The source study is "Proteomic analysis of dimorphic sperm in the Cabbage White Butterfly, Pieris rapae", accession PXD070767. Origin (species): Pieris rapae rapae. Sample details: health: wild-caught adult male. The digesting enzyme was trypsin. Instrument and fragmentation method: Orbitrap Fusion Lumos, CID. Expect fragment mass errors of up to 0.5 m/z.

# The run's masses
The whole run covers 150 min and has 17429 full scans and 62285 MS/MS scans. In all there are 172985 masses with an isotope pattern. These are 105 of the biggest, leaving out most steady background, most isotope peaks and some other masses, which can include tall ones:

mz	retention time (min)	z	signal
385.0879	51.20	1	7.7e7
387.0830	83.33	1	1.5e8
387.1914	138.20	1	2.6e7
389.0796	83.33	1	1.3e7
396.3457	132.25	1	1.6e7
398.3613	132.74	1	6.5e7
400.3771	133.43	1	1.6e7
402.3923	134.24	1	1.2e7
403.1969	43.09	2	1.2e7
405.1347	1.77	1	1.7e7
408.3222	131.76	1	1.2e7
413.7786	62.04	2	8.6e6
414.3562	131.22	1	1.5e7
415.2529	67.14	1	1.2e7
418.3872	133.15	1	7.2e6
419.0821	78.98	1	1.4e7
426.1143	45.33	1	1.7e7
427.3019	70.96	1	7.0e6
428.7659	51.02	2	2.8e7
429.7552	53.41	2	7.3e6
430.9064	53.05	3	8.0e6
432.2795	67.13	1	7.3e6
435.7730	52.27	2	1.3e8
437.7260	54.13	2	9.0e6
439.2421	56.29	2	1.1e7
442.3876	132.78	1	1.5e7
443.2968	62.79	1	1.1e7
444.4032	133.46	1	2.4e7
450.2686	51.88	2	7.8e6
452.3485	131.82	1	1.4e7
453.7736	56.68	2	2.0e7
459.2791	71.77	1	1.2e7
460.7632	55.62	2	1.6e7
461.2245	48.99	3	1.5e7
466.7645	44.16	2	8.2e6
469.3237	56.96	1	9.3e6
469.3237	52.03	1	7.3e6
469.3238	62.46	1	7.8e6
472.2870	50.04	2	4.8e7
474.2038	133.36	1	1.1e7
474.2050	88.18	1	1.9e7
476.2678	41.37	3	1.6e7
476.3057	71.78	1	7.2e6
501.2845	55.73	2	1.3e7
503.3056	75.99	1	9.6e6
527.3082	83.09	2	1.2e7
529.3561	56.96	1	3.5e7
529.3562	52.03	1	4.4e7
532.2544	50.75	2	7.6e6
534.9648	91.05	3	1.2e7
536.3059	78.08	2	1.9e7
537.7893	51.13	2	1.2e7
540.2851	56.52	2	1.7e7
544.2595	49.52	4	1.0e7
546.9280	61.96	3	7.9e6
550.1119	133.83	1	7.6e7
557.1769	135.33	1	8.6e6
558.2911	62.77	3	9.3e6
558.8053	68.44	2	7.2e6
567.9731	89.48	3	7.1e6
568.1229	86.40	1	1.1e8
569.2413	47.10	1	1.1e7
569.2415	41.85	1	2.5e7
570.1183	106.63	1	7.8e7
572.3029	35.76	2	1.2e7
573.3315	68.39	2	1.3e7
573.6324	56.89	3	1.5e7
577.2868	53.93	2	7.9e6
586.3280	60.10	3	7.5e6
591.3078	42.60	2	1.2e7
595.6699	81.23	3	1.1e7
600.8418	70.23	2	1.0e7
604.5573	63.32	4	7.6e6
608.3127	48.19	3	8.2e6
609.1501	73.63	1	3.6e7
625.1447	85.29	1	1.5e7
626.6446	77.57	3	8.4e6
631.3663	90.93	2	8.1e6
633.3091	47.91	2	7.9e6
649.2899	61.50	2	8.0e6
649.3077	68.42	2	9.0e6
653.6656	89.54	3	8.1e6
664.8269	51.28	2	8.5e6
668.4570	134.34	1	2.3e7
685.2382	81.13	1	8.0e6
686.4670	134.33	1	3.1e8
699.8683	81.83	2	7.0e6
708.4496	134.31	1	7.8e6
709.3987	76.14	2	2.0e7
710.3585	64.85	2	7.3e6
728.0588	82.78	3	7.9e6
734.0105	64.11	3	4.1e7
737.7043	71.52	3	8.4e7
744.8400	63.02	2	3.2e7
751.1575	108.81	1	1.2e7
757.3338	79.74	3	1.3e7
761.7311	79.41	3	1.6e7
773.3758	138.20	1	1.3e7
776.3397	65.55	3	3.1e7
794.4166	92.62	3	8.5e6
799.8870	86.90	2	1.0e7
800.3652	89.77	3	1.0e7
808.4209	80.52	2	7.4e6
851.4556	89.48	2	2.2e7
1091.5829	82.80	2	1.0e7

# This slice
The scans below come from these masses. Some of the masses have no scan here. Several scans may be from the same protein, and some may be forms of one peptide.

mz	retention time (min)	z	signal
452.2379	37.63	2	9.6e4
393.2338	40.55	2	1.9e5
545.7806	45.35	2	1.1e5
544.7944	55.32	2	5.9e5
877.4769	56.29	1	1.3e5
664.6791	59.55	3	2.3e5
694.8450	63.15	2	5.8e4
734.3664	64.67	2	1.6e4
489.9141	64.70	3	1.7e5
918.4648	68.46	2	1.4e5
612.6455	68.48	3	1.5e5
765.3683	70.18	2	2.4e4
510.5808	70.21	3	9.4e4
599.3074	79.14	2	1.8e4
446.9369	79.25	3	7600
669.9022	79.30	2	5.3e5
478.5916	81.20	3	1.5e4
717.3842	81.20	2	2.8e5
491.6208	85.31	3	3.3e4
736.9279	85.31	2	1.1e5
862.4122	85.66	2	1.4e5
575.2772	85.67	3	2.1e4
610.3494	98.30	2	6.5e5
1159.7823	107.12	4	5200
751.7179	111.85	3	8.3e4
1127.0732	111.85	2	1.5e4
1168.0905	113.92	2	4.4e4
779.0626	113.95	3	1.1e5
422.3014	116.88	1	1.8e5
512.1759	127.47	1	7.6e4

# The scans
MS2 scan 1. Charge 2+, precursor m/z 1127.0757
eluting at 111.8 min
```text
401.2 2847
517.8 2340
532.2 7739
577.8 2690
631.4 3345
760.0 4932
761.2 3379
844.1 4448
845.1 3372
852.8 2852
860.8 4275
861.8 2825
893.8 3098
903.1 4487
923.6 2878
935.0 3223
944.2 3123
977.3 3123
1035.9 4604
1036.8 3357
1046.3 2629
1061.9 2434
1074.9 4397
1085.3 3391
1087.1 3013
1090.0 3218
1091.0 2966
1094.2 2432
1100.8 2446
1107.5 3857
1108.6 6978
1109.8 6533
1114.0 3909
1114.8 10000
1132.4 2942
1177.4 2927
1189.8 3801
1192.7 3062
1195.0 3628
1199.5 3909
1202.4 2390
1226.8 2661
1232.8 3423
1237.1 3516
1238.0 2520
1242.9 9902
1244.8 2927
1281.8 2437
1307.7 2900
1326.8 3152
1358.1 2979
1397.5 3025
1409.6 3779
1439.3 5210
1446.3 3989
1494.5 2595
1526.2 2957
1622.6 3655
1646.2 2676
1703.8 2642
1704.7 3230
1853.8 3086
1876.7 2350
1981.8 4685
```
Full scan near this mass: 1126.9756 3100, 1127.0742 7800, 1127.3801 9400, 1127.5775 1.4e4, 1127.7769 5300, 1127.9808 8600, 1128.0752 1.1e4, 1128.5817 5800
Fragment matches:
* 532.2 = y4
* 1981.8 = b17
* 1622.6 = b14
* 631.4 = y5
* 1307.7 = b11
* 401.2 = y3
* 1703.8 = b15-H2O
First choice: VVNLVYFLEDDTLTVMEPR
Estimated confidence: highly likely
Protein: DM10 domain-containing protein (PIBRA_LOCUS7400, A0A9P0TL74, Pieris brassicae)

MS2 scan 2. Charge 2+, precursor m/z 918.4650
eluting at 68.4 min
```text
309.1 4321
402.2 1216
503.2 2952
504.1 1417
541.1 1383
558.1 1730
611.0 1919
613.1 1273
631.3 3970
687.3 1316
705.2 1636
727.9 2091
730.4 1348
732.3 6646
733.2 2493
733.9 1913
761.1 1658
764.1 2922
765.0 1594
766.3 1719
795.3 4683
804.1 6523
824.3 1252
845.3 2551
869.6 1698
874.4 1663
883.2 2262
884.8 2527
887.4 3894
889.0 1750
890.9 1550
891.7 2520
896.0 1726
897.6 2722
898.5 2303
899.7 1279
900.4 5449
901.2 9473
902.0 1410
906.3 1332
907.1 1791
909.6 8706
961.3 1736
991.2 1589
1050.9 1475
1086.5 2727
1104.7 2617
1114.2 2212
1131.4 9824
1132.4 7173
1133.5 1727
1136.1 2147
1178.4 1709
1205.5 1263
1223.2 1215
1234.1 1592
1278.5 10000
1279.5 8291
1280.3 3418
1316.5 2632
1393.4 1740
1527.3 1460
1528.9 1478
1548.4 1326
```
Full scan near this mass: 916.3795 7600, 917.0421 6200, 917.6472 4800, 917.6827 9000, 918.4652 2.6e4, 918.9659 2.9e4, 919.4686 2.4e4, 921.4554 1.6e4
Fragment matches:
* 1278.5 = y11
* 1131.4 = y10
* 909.6 = parent-H2O++
* 1279.5 = y11 M+1
* 1132.4 = y10 M+1
* 732.3 = y6
* 804.1 = y14++
* 631.3 = y5
* 503.2 = y4
* 1316.5 = b12-NH3
* 845.3 = y7
* 733.2 = y6 M+1
* 558.1 = b5
* 705.2 = b6
* 991.2 = b9
* 541.1 = b5-NH3
* 687.3 = b6-H2O or y12-H2O++
* 1205.5 = b11
* 402.2 = y3
First choice: TQSQIFGNDLTQTNLR
Estimated confidence: about even
Alternative assignments: TQSQLFGNDLTQTNLR, about even
Leucine and isoleucine cannot be told apart here.
Protein: Enolase (PIBRA_LOCUS14380, A0A9P0XHC1, Pieris brassicae)

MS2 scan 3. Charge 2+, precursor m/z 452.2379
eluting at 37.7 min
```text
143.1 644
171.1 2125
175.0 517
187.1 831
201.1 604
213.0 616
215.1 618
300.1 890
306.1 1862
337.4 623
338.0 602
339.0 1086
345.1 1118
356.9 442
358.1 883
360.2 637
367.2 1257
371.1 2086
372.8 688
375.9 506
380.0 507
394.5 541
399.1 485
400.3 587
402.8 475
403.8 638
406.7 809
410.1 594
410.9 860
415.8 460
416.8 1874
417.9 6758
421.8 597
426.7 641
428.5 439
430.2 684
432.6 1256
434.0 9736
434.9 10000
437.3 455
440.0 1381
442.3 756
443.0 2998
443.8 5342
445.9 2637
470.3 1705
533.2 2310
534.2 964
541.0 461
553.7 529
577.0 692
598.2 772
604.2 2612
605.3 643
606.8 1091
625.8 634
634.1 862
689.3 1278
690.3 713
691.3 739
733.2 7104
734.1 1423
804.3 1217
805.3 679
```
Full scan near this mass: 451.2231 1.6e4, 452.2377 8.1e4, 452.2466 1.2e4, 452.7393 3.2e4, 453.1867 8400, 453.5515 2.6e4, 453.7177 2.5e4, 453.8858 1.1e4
Fragment matches:
* 434.0 = y3
* 733.2 = y6
* 443.0 = parent-H2O++
* 604.2 = y5
* 533.2 = y4
* 171.1 = b2
* 371.1 = b4
* 306.1 = y2
* 470.3 = b5
* 734.1 = y6 M+1
* 367.2 = y6++
* 804.3 = y7
* 534.2 = y4 M+1
* 300.1 = b3
* 598.2 = b6
* 805.3 = y7 M+1
* 143.1 = a2
* 605.3 = y5 M+1
* 175.0 = y1
First choice: VAEAVQMR
Estimated confidence: almost certain
Protein: Enolase (PIBRA_LOCUS14380, A0A9P0XHC1, Pieris brassicae)

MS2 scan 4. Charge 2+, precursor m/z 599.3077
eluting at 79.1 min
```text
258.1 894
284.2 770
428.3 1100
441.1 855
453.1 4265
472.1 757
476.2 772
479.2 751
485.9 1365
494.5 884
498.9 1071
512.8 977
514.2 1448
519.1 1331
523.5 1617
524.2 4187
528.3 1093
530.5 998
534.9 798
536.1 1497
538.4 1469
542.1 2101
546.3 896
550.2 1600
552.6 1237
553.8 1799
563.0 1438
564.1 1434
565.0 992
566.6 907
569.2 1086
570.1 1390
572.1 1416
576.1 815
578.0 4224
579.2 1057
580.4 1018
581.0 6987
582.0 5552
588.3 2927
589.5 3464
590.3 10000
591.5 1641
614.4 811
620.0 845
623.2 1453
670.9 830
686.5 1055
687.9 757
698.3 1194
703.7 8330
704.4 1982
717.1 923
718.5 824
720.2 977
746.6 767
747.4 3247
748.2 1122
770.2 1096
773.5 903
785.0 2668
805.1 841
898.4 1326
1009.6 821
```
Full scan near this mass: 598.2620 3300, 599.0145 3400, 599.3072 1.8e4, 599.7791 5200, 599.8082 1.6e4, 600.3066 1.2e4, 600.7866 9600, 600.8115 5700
Fragment matches:
* 590.3 = parent-H2O++
* 453.1 = y3
* 524.2 = y4
* 623.2 = y5
* 514.2 = y8++
* 898.4 = y7
* 428.3 = b4
* 770.2 = y6
First choice: VAEQFVAMFR
Estimated confidence: almost certain
Protein: Tubulin beta chain (PIBRA_LOCUS461, A0A9P0WWP4, Pieris brassicae)

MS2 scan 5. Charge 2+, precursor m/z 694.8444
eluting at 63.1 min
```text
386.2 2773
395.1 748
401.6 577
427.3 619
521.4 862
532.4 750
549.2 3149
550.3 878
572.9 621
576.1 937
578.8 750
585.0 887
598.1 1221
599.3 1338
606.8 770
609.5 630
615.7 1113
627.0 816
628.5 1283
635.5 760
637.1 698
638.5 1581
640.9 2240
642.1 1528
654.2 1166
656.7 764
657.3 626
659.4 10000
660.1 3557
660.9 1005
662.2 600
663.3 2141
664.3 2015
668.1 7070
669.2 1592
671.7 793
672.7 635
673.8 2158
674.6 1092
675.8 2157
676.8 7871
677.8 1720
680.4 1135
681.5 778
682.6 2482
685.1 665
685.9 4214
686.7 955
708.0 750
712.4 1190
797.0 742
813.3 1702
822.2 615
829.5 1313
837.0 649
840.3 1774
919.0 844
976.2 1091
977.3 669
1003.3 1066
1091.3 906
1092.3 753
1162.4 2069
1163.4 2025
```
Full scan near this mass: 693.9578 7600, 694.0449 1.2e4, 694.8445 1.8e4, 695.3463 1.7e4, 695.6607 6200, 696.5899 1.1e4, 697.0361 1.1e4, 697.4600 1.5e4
Fragment matches:
* 685.9 = parent-H2O++
* 549.2 = y4
* 386.2 = y3
* 1162.4 = y9
* 840.3 = b7
* 638.5 = y10++
* 712.4 = y5
* 1003.3 = b8
* 1091.3 = y8
* 550.3 = y4 M+1
* 1092.3 = y8 M+1
* 427.3 = b4
First choice: ILAEYSYYPNR
Estimated confidence: almost certain
Protein: Uncharacterized protein (PMACD_LOCUS9916, A0A821U5Z9, Pieris macdunnoughi)

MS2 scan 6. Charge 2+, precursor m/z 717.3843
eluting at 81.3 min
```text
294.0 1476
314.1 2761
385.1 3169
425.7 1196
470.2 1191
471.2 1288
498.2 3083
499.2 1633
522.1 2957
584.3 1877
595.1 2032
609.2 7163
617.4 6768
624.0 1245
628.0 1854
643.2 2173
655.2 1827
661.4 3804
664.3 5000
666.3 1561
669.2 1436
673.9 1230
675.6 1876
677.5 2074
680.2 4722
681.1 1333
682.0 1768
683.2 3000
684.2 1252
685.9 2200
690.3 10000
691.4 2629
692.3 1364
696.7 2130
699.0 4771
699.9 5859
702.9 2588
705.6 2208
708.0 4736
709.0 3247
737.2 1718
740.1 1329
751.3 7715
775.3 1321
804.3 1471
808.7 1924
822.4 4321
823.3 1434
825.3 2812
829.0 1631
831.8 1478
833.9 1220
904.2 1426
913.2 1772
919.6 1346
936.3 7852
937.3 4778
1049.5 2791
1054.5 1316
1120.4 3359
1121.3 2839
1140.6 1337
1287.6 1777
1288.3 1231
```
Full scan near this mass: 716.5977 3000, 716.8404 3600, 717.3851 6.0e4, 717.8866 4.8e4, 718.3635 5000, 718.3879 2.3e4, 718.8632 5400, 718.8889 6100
Fragment matches:
* 936.3 = y9
* 751.3 = y7
* 609.2 = y5
* 617.4 = y12++
* 937.3 = y9 M+1
* 708.0 = parent-H2O++
* 680.2 = y6
* 822.4 = y8
* 1120.4 = y11
* 385.1 = b4
* 498.2 = b5
* 683.2 = b7
* 522.1 = y4
* 1121.3 = y11 M+1
* 825.3 = b9
* 1049.5 = y10
* 314.1 = b3
* 595.1 = b6-NH3
* 1287.6 = b13
* 682.0 = y13++
* 737.2 = b8-NH3
* 666.3 = b7-NH3
* 294.0 = y2
* 804.3 = y8-H2O
* 823.3 = y8 M+1
* 681.1 = y6 M+1
* 684.2 = b7 M+1
* 470.2 = a5
First choice: AEIAINAAASDLFK
Estimated confidence: almost certain
Protein: Enolase (PIBRA_LOCUS14380, A0A9P0XHC1, Pieris brassicae)

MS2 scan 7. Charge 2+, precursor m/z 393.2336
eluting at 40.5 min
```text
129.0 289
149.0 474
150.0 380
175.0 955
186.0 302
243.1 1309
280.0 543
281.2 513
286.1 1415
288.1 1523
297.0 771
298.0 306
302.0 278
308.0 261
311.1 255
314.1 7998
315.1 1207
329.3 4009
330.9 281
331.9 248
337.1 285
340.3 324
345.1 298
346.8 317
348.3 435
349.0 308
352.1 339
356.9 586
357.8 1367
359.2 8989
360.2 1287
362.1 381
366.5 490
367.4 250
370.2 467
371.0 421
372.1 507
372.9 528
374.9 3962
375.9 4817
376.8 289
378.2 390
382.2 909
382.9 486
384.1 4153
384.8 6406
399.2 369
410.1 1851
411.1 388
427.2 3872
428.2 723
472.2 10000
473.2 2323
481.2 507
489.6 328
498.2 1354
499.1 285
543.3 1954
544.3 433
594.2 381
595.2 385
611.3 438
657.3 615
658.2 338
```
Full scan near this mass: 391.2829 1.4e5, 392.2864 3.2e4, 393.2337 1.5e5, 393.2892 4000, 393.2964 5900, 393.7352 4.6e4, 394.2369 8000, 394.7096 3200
Fragment matches:
* 472.2 = y4
* 359.2 = y3
* 314.1 = b4
* 384.1 = parent-H2O++
* 329.3 = y6++
* 427.2 = b5
* 473.2 = y4 M+1
* 543.3 = y5
* 410.1 = b5-NH3
* 288.1 = y2
* 286.1 = a4
* 357.8 = y7++
* 498.2 = b6
* 243.1 = b3
* 360.2 = y3 M+1
* 175.0 = y1
* 297.0 = b4-NH3
* 428.2 = b5 M+1
* 657.3 = y6
* 481.2 = b6-NH3
* 611.3 = b7
* 544.3 = y5 M+1
* 411.1 = b5-NH3 M+1
* 658.2 = y6 M+1
* 129.0 = b2
* 499.1 = b6 M+1
First choice: AGNAIALR
Estimated confidence: almost certain
Protein: Enolase (PIBRA_LOCUS14380, A0A9P0XHC1, Pieris brassicae)

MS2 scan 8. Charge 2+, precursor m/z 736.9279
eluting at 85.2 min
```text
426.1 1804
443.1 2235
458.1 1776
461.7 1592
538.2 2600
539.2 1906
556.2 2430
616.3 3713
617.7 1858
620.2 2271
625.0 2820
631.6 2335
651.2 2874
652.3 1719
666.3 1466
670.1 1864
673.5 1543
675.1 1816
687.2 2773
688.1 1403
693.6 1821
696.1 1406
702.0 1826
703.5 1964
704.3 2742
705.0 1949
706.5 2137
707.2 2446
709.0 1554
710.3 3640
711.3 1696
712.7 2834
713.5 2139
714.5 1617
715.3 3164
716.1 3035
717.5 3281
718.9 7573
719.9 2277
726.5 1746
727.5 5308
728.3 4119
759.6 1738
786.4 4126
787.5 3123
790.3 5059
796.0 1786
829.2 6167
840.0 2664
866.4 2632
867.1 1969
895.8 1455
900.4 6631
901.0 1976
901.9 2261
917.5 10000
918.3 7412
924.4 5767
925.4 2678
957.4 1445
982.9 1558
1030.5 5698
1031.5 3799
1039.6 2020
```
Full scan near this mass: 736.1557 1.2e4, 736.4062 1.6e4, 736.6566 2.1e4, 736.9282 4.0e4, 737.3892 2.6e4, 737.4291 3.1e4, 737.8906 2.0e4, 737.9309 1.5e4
Fragment matches:
* 917.5 = y9
* 918.3 = y9 M+1
* 1030.5 = y10
* 727.5 = parent-H2O++
* 786.4 = y8
* 1031.5 = y10 M+1
* 616.3 = y6
* 715.3 = y7
* 687.2 = b7
* 538.2 = b6-H2O
* 556.2 = b6
* 443.1 = b5
* 426.1 = b5-NH3
* 688.1 = b7 M+1
First choice: LGSNAIMAVSLVVAK
Estimated confidence: highly likely
Protein: Enolase (PIBRA_LOCUS14380, A0A9P0XHC1, Pieris brassicae)

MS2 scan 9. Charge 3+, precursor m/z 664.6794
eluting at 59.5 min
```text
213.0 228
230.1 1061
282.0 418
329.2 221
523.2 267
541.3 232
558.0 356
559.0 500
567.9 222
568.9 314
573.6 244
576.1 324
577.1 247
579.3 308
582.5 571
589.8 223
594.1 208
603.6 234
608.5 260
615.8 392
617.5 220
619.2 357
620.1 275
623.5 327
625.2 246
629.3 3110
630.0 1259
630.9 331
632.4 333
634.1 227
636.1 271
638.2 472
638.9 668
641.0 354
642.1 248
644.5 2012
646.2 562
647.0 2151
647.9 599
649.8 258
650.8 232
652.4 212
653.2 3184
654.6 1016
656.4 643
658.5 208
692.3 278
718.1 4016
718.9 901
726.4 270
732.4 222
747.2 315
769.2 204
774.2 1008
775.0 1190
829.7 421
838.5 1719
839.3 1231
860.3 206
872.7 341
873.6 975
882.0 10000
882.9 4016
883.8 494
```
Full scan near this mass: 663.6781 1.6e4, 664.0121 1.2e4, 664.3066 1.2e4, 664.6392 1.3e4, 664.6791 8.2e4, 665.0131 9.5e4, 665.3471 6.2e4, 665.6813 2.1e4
Fragment matches:
* 882.0 = y15++
* 718.1 = y12++ or b13++
* 644.5 = y11++
* 838.5 = y14++
* 230.1 = b2
* 774.2 = y13++
* 615.8 = y10++
First choice: TQSQIFGNDLTQTNLRR
Estimated confidence: about even
Alternative assignments: TQSQLFGNDLTQTNLRR, about even
Leucine and isoleucine cannot be told apart here.
Protein: Enolase (PIBRA_LOCUS14380, A0A9P0XHC1, Pieris brassicae)

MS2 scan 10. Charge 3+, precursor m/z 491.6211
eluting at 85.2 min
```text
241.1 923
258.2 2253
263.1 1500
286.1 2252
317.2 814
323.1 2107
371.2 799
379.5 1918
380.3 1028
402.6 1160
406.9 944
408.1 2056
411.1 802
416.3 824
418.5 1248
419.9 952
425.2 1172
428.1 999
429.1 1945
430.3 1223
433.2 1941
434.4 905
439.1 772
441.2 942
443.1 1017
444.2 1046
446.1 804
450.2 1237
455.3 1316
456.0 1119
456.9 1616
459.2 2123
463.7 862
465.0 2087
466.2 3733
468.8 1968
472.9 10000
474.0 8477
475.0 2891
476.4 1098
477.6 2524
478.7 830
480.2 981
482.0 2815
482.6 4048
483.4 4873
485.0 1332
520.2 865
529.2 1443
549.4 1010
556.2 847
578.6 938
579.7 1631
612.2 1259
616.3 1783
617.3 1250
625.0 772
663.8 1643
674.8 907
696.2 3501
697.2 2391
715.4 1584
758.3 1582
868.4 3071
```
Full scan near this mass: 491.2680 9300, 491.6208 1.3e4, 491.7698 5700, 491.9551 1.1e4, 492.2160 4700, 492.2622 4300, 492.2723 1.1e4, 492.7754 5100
Same neutral mass as scan 8, at another charge and at about the same time. The peaks in common include that scan's b6, y6 and y7.
Fragment matches:
* 472.9 = b10++
* 258.2 = b3
* 459.2 = y9++
* 616.3 = y6
* 715.4 = y7
* 758.3 = b8
* 529.2 = y5 or b11++
* 425.2 = b5-H2O
* 556.2 = b6
* 416.3 = y4
* 317.2 = y3
First choice: LGSNAIMAVSLVVAK
Estimated confidence: highly likely
Protein: Enolase (PIBRA_LOCUS14380, A0A9P0XHC1, Pieris brassicae)

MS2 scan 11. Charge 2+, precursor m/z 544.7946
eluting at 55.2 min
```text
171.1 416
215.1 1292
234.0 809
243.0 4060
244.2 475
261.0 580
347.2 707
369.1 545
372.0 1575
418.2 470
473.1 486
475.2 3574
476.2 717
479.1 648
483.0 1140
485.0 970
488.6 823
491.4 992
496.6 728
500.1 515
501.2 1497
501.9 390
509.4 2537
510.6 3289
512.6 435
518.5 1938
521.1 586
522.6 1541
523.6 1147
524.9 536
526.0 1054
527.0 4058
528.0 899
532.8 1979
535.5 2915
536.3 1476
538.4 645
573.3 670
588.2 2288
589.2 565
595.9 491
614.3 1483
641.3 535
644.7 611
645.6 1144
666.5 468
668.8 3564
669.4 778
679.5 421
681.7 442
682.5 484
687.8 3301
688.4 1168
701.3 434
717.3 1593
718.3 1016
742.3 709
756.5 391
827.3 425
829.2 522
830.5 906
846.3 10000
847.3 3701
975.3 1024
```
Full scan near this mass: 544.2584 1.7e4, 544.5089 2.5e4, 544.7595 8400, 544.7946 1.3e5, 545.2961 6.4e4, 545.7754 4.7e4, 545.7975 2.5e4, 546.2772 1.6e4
Fragment matches:
* 846.3 = y8
* 243.0 = b2
* 847.3 = y8 M+1
* 475.2 = y5
* 535.5 = parent-H2O++
* 588.2 = y6
* 717.3 = y7
* 372.0 = b3
* 501.2 = b4
* 614.3 = b5
* 215.1 = a2
* 975.3 = y9
* 488.6 = y9++
* 234.0 = y2
* 476.2 = y5 M+1
* 742.3 = b7
* 347.2 = y3
* 589.2 = y6 M+1
* 473.1 = a4
* 418.2 = y4
First choice: IEEELGALSK
Estimated confidence: almost certain
Protein: Enolase (PIBRA_LOCUS14380, A0A9P0XHC1, Pieris brassicae)

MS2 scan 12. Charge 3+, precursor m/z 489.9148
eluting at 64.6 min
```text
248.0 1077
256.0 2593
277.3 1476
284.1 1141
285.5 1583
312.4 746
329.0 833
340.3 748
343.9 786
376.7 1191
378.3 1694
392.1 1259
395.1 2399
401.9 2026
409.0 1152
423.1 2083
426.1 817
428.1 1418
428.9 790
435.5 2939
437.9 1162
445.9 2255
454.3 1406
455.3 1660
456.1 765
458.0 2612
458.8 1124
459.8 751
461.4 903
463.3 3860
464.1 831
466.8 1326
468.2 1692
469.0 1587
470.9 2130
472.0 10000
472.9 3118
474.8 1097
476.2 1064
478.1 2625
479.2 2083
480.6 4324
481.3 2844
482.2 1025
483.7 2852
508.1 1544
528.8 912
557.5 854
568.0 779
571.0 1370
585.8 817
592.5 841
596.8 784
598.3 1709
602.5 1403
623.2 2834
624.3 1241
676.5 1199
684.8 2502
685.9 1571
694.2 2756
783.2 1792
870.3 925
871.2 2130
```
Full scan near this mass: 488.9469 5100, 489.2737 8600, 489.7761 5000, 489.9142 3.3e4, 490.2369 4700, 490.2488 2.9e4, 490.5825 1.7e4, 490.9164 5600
Fragment matches:
* 472.0 = b8-H2O++
* 480.6 = b8++
* 623.2 = y5
* 684.8 = y11++
* 395.1 = y3
* 423.1 = b7++
* 783.2 = y6
* 598.3 = b5
* 508.1 = y4
* 392.1 = y6++
* 624.3 = y5 M+1
* 248.0 = y2
* 870.3 = y7
* 312.4 = y5++
First choice: VFHTISC[+57.0215]DLFTK
Estimated confidence: almost certain
Protein: DM10 domain-containing protein (PIBRA_LOCUS7400, A0A9P0TL74, Pieris brassicae)

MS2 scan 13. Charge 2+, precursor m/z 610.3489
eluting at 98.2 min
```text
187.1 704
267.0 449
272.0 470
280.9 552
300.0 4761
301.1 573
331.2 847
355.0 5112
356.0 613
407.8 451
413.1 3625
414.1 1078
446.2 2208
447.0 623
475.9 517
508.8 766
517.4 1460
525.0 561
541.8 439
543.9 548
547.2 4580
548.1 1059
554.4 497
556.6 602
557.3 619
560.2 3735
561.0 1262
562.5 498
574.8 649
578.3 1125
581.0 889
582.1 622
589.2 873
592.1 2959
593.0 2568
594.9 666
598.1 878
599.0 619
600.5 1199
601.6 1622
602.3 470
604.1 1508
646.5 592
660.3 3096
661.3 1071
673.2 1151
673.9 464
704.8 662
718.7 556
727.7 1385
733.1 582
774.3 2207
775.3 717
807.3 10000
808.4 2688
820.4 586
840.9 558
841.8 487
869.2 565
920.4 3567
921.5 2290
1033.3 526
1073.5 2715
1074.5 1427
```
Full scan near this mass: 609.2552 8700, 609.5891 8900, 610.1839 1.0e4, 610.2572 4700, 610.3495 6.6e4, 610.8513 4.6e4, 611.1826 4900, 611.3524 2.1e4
Fragment matches:
* 807.3 = y7
* 300.0 = b3
* 547.2 = y5
* 560.2 = b5
* 413.1 = b4
* 920.4 = y8
* 660.3 = y6
* 1073.5 = b10
* 808.4 = y7 M+1
* 921.5 = y8 M+1
* 446.2 = y4
* 774.3 = b7
* 517.4 = y9++
* 1074.5 = b10 M+1
* 673.2 = b6
* 414.1 = b4 M+1
* 661.3 = y6 M+1
* 548.1 = y5 M+1
* 331.2 = y3
* 775.3 = b7 M+1
* 187.1 = b2
* 447.0 = y4 M+1
* 272.0 = a3
First choice: DALLFLTDAIK
Estimated confidence: almost certain
Protein: Enolase (PIBRA_LOCUS14380, A0A9P0XHC1, Pieris brassicae)

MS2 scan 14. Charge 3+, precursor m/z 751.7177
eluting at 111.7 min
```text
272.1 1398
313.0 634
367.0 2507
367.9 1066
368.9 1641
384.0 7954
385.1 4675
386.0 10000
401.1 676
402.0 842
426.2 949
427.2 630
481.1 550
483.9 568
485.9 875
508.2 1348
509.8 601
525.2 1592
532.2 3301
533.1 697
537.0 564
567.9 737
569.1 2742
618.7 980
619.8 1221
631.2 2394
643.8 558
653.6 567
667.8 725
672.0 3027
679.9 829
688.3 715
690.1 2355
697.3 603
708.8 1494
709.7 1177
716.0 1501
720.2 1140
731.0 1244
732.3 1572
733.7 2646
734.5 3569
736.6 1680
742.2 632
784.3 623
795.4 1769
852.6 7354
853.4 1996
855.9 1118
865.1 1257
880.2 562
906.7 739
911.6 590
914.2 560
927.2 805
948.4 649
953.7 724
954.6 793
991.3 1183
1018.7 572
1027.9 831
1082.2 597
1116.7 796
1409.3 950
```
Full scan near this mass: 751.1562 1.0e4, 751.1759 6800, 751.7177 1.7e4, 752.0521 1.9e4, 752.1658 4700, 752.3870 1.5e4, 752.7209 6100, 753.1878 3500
Same neutral mass as scan 1, in a different charge state and at about the same time. Shared peaks include scan 1's y3, y4 and y5.
Fragment matches:
* 852.6 = b15-H2O++
* 532.2 = y4
* 631.2 = y5
* 525.2 = b5
* 732.3 = y6
* 272.1 = y2
* 508.2 = b5-NH3
* 865.1 = y14++
* 991.3 = b17++
* 855.9 = y14-H2O++
* 426.2 = b4
* 1027.9 = y17++
* 927.2 = b16++
* 688.3 = b6
* 533.1 = y4 M+1
* 401.1 = y3
* 948.4 = b8
* 313.0 = b3
* 914.2 = y15++
First choice: VVNLVYFLEDDTLTVMEPR
Estimated confidence: almost certain
Protein: DM10 domain-containing protein (PIBRA_LOCUS7400, A0A9P0TL74, Pieris brassicae)

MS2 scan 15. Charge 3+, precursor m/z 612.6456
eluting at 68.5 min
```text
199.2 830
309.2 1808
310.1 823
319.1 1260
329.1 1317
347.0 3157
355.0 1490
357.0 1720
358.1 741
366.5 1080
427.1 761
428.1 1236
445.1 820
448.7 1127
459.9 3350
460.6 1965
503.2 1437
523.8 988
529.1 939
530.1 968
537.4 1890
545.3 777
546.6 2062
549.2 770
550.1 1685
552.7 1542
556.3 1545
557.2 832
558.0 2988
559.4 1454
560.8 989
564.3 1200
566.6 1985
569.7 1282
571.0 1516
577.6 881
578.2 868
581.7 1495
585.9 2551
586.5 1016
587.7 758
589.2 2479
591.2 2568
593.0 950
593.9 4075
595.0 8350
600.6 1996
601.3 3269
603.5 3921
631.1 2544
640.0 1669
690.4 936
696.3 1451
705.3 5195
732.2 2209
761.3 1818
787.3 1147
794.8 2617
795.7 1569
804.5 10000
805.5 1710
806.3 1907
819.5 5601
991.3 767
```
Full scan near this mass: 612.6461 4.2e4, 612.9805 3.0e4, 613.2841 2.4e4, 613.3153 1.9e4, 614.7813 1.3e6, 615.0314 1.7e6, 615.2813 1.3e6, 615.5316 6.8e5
Fragment matches:
* 705.3 = b6
* 603.5 = b11++
* 558.0 = b5
* 631.1 = y5
* 732.2 = y6
* 640.0 = y11++
* 552.7 = b10++
* 696.3 = y12++
* 503.2 = y4
* 428.1 = b4-NH3
* 445.1 = b4
* 991.3 = b9
* 427.1 = b4-H2O
First choice: TQSQIFGNDLTQTNLR
Estimated confidence: about even
Alternative assignments: TQSQLFGNDLTQTNLR, about even
Leucine and isoleucine cannot be told apart here.
Protein: Enolase (PIBRA_LOCUS14380, A0A9P0XHC1, Pieris brassicae)

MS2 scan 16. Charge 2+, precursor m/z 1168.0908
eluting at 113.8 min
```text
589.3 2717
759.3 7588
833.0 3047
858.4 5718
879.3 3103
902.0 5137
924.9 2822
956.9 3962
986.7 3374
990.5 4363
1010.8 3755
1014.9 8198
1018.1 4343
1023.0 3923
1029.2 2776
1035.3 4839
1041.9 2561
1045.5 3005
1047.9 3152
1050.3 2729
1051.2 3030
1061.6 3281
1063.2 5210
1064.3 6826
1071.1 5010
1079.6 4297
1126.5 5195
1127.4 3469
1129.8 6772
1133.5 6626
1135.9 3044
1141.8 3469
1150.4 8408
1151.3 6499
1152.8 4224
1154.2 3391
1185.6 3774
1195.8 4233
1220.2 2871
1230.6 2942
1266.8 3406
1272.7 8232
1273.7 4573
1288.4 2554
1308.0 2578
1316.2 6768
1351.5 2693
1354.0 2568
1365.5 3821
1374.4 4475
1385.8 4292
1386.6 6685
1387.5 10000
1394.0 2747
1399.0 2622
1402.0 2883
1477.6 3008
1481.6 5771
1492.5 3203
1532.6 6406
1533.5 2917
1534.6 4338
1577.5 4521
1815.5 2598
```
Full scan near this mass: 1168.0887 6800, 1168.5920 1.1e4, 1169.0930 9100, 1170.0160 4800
Fragment matches:
* 1150.4 = b10
* 1272.7 = y13
* 759.3 = y8
* 1151.3 = b10 M+1
* 1532.6 = y15
* 858.4 = y9
* 1063.2 = b9
* 1273.7 = y13 M+1
* 1385.8 = y14
* 1185.6 = y12
* 1477.6 = b13
* 1533.5 = y15 M+1
* 589.3 = y6
First choice: WGDTDDLFLSDLVVGLSAGQVK
Estimated confidence: highly likely
Protein: Enolase (PIBRA_LOCUS14380, A0A9P0XHC1, Pieris brassicae)

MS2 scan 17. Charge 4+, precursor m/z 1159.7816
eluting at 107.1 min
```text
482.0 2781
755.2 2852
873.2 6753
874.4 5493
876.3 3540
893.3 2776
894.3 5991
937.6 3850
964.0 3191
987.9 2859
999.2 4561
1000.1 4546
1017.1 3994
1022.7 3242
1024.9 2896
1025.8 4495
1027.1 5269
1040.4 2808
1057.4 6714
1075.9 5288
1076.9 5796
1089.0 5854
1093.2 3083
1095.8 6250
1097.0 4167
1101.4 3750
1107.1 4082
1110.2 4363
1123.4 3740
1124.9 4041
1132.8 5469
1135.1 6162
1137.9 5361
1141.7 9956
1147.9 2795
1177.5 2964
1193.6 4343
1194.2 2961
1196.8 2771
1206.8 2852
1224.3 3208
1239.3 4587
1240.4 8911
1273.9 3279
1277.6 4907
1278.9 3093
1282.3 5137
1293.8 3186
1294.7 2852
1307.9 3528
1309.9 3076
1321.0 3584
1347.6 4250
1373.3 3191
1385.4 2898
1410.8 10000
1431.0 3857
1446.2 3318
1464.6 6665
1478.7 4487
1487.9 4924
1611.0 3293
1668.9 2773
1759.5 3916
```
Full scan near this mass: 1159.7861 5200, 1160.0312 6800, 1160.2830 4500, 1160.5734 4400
Fragment matches:
* 873.2 = y6
* 1057.4 = y8
* 1478.7 = b13
* 1611.0 = b28++
* 1224.3 = b22++
* 1373.3 = y22++
* 1194.2 = y19-NH3++
* 1040.4 = y8-NH3
* 482.0 = y3
First choice: VSDC[+57.0215]VVEPYNTTLAVNQLVENTDHTFC[+57.0215]LDNEALYDIC[+57.0215]FR via the M+1 peak
Estimated confidence: less likely
Protein: Tubulin beta chain (PIBRA_LOCUS461, A0A9P0WWP4, Pieris brassicae), if the peptide is right

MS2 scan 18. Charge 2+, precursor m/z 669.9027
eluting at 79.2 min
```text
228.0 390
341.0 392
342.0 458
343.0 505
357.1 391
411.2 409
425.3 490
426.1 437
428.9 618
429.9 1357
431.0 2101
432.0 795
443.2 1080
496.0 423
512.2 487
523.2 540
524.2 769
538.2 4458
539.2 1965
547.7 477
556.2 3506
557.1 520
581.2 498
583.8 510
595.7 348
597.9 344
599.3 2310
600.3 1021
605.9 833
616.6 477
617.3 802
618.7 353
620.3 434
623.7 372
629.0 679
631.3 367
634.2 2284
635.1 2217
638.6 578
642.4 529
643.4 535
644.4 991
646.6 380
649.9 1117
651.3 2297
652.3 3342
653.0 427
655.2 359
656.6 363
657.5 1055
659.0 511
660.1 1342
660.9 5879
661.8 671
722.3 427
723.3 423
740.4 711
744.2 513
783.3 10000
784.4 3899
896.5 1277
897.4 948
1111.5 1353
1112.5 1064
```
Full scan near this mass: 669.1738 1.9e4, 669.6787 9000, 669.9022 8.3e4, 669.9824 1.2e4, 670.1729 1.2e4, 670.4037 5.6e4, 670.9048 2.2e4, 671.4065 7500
Fragment matches:
* 783.3 = y7
* 660.9 = parent-H2O++
* 538.2 = b5-H2O
* 784.4 = y7 M+1
* 556.2 = b5
* 652.3 = b6-NH3 or y6-H2O
* 599.3 = y5
* 651.3 = b6-H2O
* 1111.5 = y10
* 896.5 = y8
* 443.2 = b4
* 1112.5 = y10 M+1
* 600.3 = y5 M+1
* 740.4 = b7
* 557.1 = b5 M+1
* 342.0 = b3
* 722.3 = b7-H2O
* 228.0 = b2
First choice: NINTIIAPELIK
Estimated confidence: highly likely
Protein: Enolase (PIBRA_LOCUS14380, A0A9P0XHC1, Pieris brassicae)

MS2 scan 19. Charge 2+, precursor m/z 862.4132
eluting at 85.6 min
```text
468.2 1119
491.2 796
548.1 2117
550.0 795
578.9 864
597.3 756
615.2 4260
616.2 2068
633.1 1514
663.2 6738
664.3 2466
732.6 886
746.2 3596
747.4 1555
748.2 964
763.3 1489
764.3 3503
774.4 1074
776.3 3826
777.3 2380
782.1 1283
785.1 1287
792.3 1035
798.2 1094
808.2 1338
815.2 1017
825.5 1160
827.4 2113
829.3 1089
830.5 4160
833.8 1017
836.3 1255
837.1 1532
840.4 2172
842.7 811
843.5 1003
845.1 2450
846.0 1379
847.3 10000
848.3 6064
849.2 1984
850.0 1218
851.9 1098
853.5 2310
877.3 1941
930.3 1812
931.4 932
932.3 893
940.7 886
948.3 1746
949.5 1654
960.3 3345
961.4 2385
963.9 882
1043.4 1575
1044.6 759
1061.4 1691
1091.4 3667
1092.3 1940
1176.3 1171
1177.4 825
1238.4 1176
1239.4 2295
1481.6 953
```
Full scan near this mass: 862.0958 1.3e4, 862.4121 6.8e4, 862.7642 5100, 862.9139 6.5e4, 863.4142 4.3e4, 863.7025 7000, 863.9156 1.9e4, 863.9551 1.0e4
Fragment matches:
* 847.3 = y8
* 663.2 = y6
* 848.3 = y8 M+1
* 615.2 = b5-H2O
* 776.3 = y7
* 1091.4 = y10
* 746.2 = b6-H2O
* 764.3 = b6
* 960.3 = y9
* 664.3 = y6 M+1
* 961.4 = y9 M+1
* 777.3 = y7 M+1
* 853.5 = parent-H2O++
* 548.1 = y5
* 877.3 = b7
* 1092.3 = y10 M+1
* 930.3 = b8-H2O
* 948.3 = b8
* 1061.4 = b9
* 1043.4 = b9-H2O
* 633.1 = b5
* 1238.4 = y11
* 1176.3 = b10
* 468.2 = b4-H2O
* 829.3 = y8-H2O
* 1481.6 = y13
* 931.4 = b8-H2O M+1
* 1177.4 = b10 M+1
* 491.2 = y4
First choice: EIDQFMIALDGTENK
Estimated confidence: almost certain
Protein: Enolase (PIBRA_LOCUS14380, A0A9P0XHC1, Pieris brassicae)

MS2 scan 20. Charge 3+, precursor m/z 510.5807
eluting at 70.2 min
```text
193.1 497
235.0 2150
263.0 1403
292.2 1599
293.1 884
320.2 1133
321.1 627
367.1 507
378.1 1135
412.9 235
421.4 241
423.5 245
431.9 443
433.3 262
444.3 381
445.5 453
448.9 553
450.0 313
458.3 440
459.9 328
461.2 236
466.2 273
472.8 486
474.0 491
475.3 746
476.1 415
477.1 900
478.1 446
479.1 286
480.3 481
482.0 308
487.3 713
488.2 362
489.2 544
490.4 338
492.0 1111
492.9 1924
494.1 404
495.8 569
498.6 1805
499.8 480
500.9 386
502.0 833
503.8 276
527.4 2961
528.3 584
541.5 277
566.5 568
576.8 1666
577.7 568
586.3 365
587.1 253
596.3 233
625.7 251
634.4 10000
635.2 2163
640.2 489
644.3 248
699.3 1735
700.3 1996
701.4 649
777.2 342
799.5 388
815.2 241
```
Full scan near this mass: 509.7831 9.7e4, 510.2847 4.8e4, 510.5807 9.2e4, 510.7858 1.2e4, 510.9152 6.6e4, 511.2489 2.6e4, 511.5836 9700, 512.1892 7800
Fragment matches:
* 634.4 = y11++
* 527.4 = y9++
* 235.0 = a2
* 498.6 = y8++
* 576.8 = y10++
* 263.0 = b2
* 378.1 = b3
* 477.1 = b4
* 367.1 = y3
* 640.2 = y5
* 480.3 = y4
First choice: DFDVGKDIC[+57.0215]IYGK
Estimated confidence: almost certain
Protein: DM10 domain-containing protein (PIBRA_LOCUS7400, A0A9P0TL74, Pieris brassicae)

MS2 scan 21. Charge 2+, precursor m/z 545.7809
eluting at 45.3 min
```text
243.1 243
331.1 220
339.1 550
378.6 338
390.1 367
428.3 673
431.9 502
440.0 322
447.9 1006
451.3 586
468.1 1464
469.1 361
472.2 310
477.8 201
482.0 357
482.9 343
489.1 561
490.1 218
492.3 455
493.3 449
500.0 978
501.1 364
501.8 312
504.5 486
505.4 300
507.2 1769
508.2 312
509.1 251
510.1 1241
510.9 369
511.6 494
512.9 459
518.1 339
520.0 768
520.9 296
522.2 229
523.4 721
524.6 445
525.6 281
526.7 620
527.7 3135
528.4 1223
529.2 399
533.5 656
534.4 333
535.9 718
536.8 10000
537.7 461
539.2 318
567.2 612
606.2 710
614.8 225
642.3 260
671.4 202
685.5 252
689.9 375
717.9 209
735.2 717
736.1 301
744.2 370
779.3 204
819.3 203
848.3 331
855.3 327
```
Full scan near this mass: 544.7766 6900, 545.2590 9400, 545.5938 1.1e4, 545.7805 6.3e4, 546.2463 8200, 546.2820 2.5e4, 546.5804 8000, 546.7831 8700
Fragment matches:
* 536.8 = parent-H2O++
* 507.2 = y4
* 468.1 = b4-NH3
* 735.2 = y6
* 606.2 = y5
* 567.2 = b5-NH3
* 489.1 = y4-H2O
* 339.1 = b3-NH3
* 469.1 = b4-NH3 M+1
* 848.3 = y7
* 508.2 = y4 M+1
* 736.1 = y6 M+1
* 243.1 = b2
First choice: QNLEVTMQK
Estimated confidence: highly likely
Protein: Enolase (PIBRA_LOCUS14380, A0A9P0XHC1, Pieris brassicae)

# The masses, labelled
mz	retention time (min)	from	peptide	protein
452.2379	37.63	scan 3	VAEAVQMR	Enolase (A0A9P0XHC1)
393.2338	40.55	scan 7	AGNAIALR	Enolase (A0A9P0XHC1)
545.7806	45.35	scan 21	QNLEVTMQK	Enolase (A0A9P0XHC1)
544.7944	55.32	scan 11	IEEELGALSK	Enolase (A0A9P0XHC1)
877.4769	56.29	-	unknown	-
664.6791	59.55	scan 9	TQSQIFGNDLTQTNLRR (I or L uncertain)	Enolase (A0A9P0XHC1)
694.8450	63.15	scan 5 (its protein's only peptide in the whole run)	ILAEYSYYPNR	Uncharacterized protein (A0A821U5Z9) (rests on one peptide)
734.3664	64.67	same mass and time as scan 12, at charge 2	VFHTISC[+57.0215]DLFTK	DM10 domain-containing protein (A0A9P0TL74)
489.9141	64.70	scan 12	VFHTISC[+57.0215]DLFTK	DM10 domain-containing protein (A0A9P0TL74)
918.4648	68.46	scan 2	TQSQIFGNDLTQTNLR (I or L uncertain)	Enolase (A0A9P0XHC1)
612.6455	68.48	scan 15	TQSQIFGNDLTQTNLR (I or L uncertain)	Enolase (A0A9P0XHC1)
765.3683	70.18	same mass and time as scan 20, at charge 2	DFDVGKDIC[+57.0215]IYGK	DM10 domain-containing protein (A0A9P0TL74)
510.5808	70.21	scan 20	DFDVGKDIC[+57.0215]IYGK	DM10 domain-containing protein (A0A9P0TL74)
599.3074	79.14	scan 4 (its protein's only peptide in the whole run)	VAEQFVAMFR	Tubulin beta chain (A0A9P0WWP4) (rests on one peptide)
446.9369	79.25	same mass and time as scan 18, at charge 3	NINTIIAPELIK	Enolase (A0A9P0XHC1)
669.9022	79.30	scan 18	NINTIIAPELIK	Enolase (A0A9P0XHC1)
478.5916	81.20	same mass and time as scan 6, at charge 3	AEIAINAAASDLFK	Enolase (A0A9P0XHC1)
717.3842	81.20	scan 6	AEIAINAAASDLFK	Enolase (A0A9P0XHC1)
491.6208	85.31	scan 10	LGSNAIMAVSLVVAK	Enolase (A0A9P0XHC1)
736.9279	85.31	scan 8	LGSNAIMAVSLVVAK	Enolase (A0A9P0XHC1)
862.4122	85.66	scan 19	EIDQFMIALDGTENK	Enolase (A0A9P0XHC1)
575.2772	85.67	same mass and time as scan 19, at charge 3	EIDQFMIALDGTENK	Enolase (A0A9P0XHC1)
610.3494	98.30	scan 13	DALLFLTDAIK	Enolase (A0A9P0XHC1)
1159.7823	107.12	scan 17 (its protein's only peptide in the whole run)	VSDC[+57.0215]VVEPYNTTLAVNQLVENTDHTFC[+57.0215]LDNEALYDIC[+57.0215]FR via the M+1 peak (only a guess)	Tubulin beta chain (A0A9P0WWP4), if the peptide is right (rests on one peptide)
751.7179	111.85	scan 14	VVNLVYFLEDDTLTVMEPR	DM10 domain-containing protein (A0A9P0TL74)
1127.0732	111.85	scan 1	VVNLVYFLEDDTLTVMEPR	DM10 domain-containing protein (A0A9P0TL74)
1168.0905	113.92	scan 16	WGDTDDLFLSDLVVGLSAGQVK	Enolase (A0A9P0XHC1)
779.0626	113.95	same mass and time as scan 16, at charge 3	WGDTDDLFLSDLVVGLSAGQVK	Enolase (A0A9P0XHC1)
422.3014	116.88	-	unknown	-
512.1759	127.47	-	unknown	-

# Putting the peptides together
- Scans 1, 12, 14 and 20: 3 peptides of DM10 domain-containing protein (PIBRA_LOCUS7400, A0A9P0TL74, Pieris brassicae). These scans cover residues 115-133 and 163-187 of its 213 residues.
- Scans 2, 3, 6, 7, 8, 9, 10, 11, 13, 15, 16, 18, 19 and 21: 12 peptides of Enolase (PIBRA_LOCUS14380, A0A9P0XHC1, Pieris brassicae). These scans cover residues 43-50, 68-103, 106-120, 222-232, 240-253, 312-328, 337-344, 374-395 and 414-423 of its 474 residues.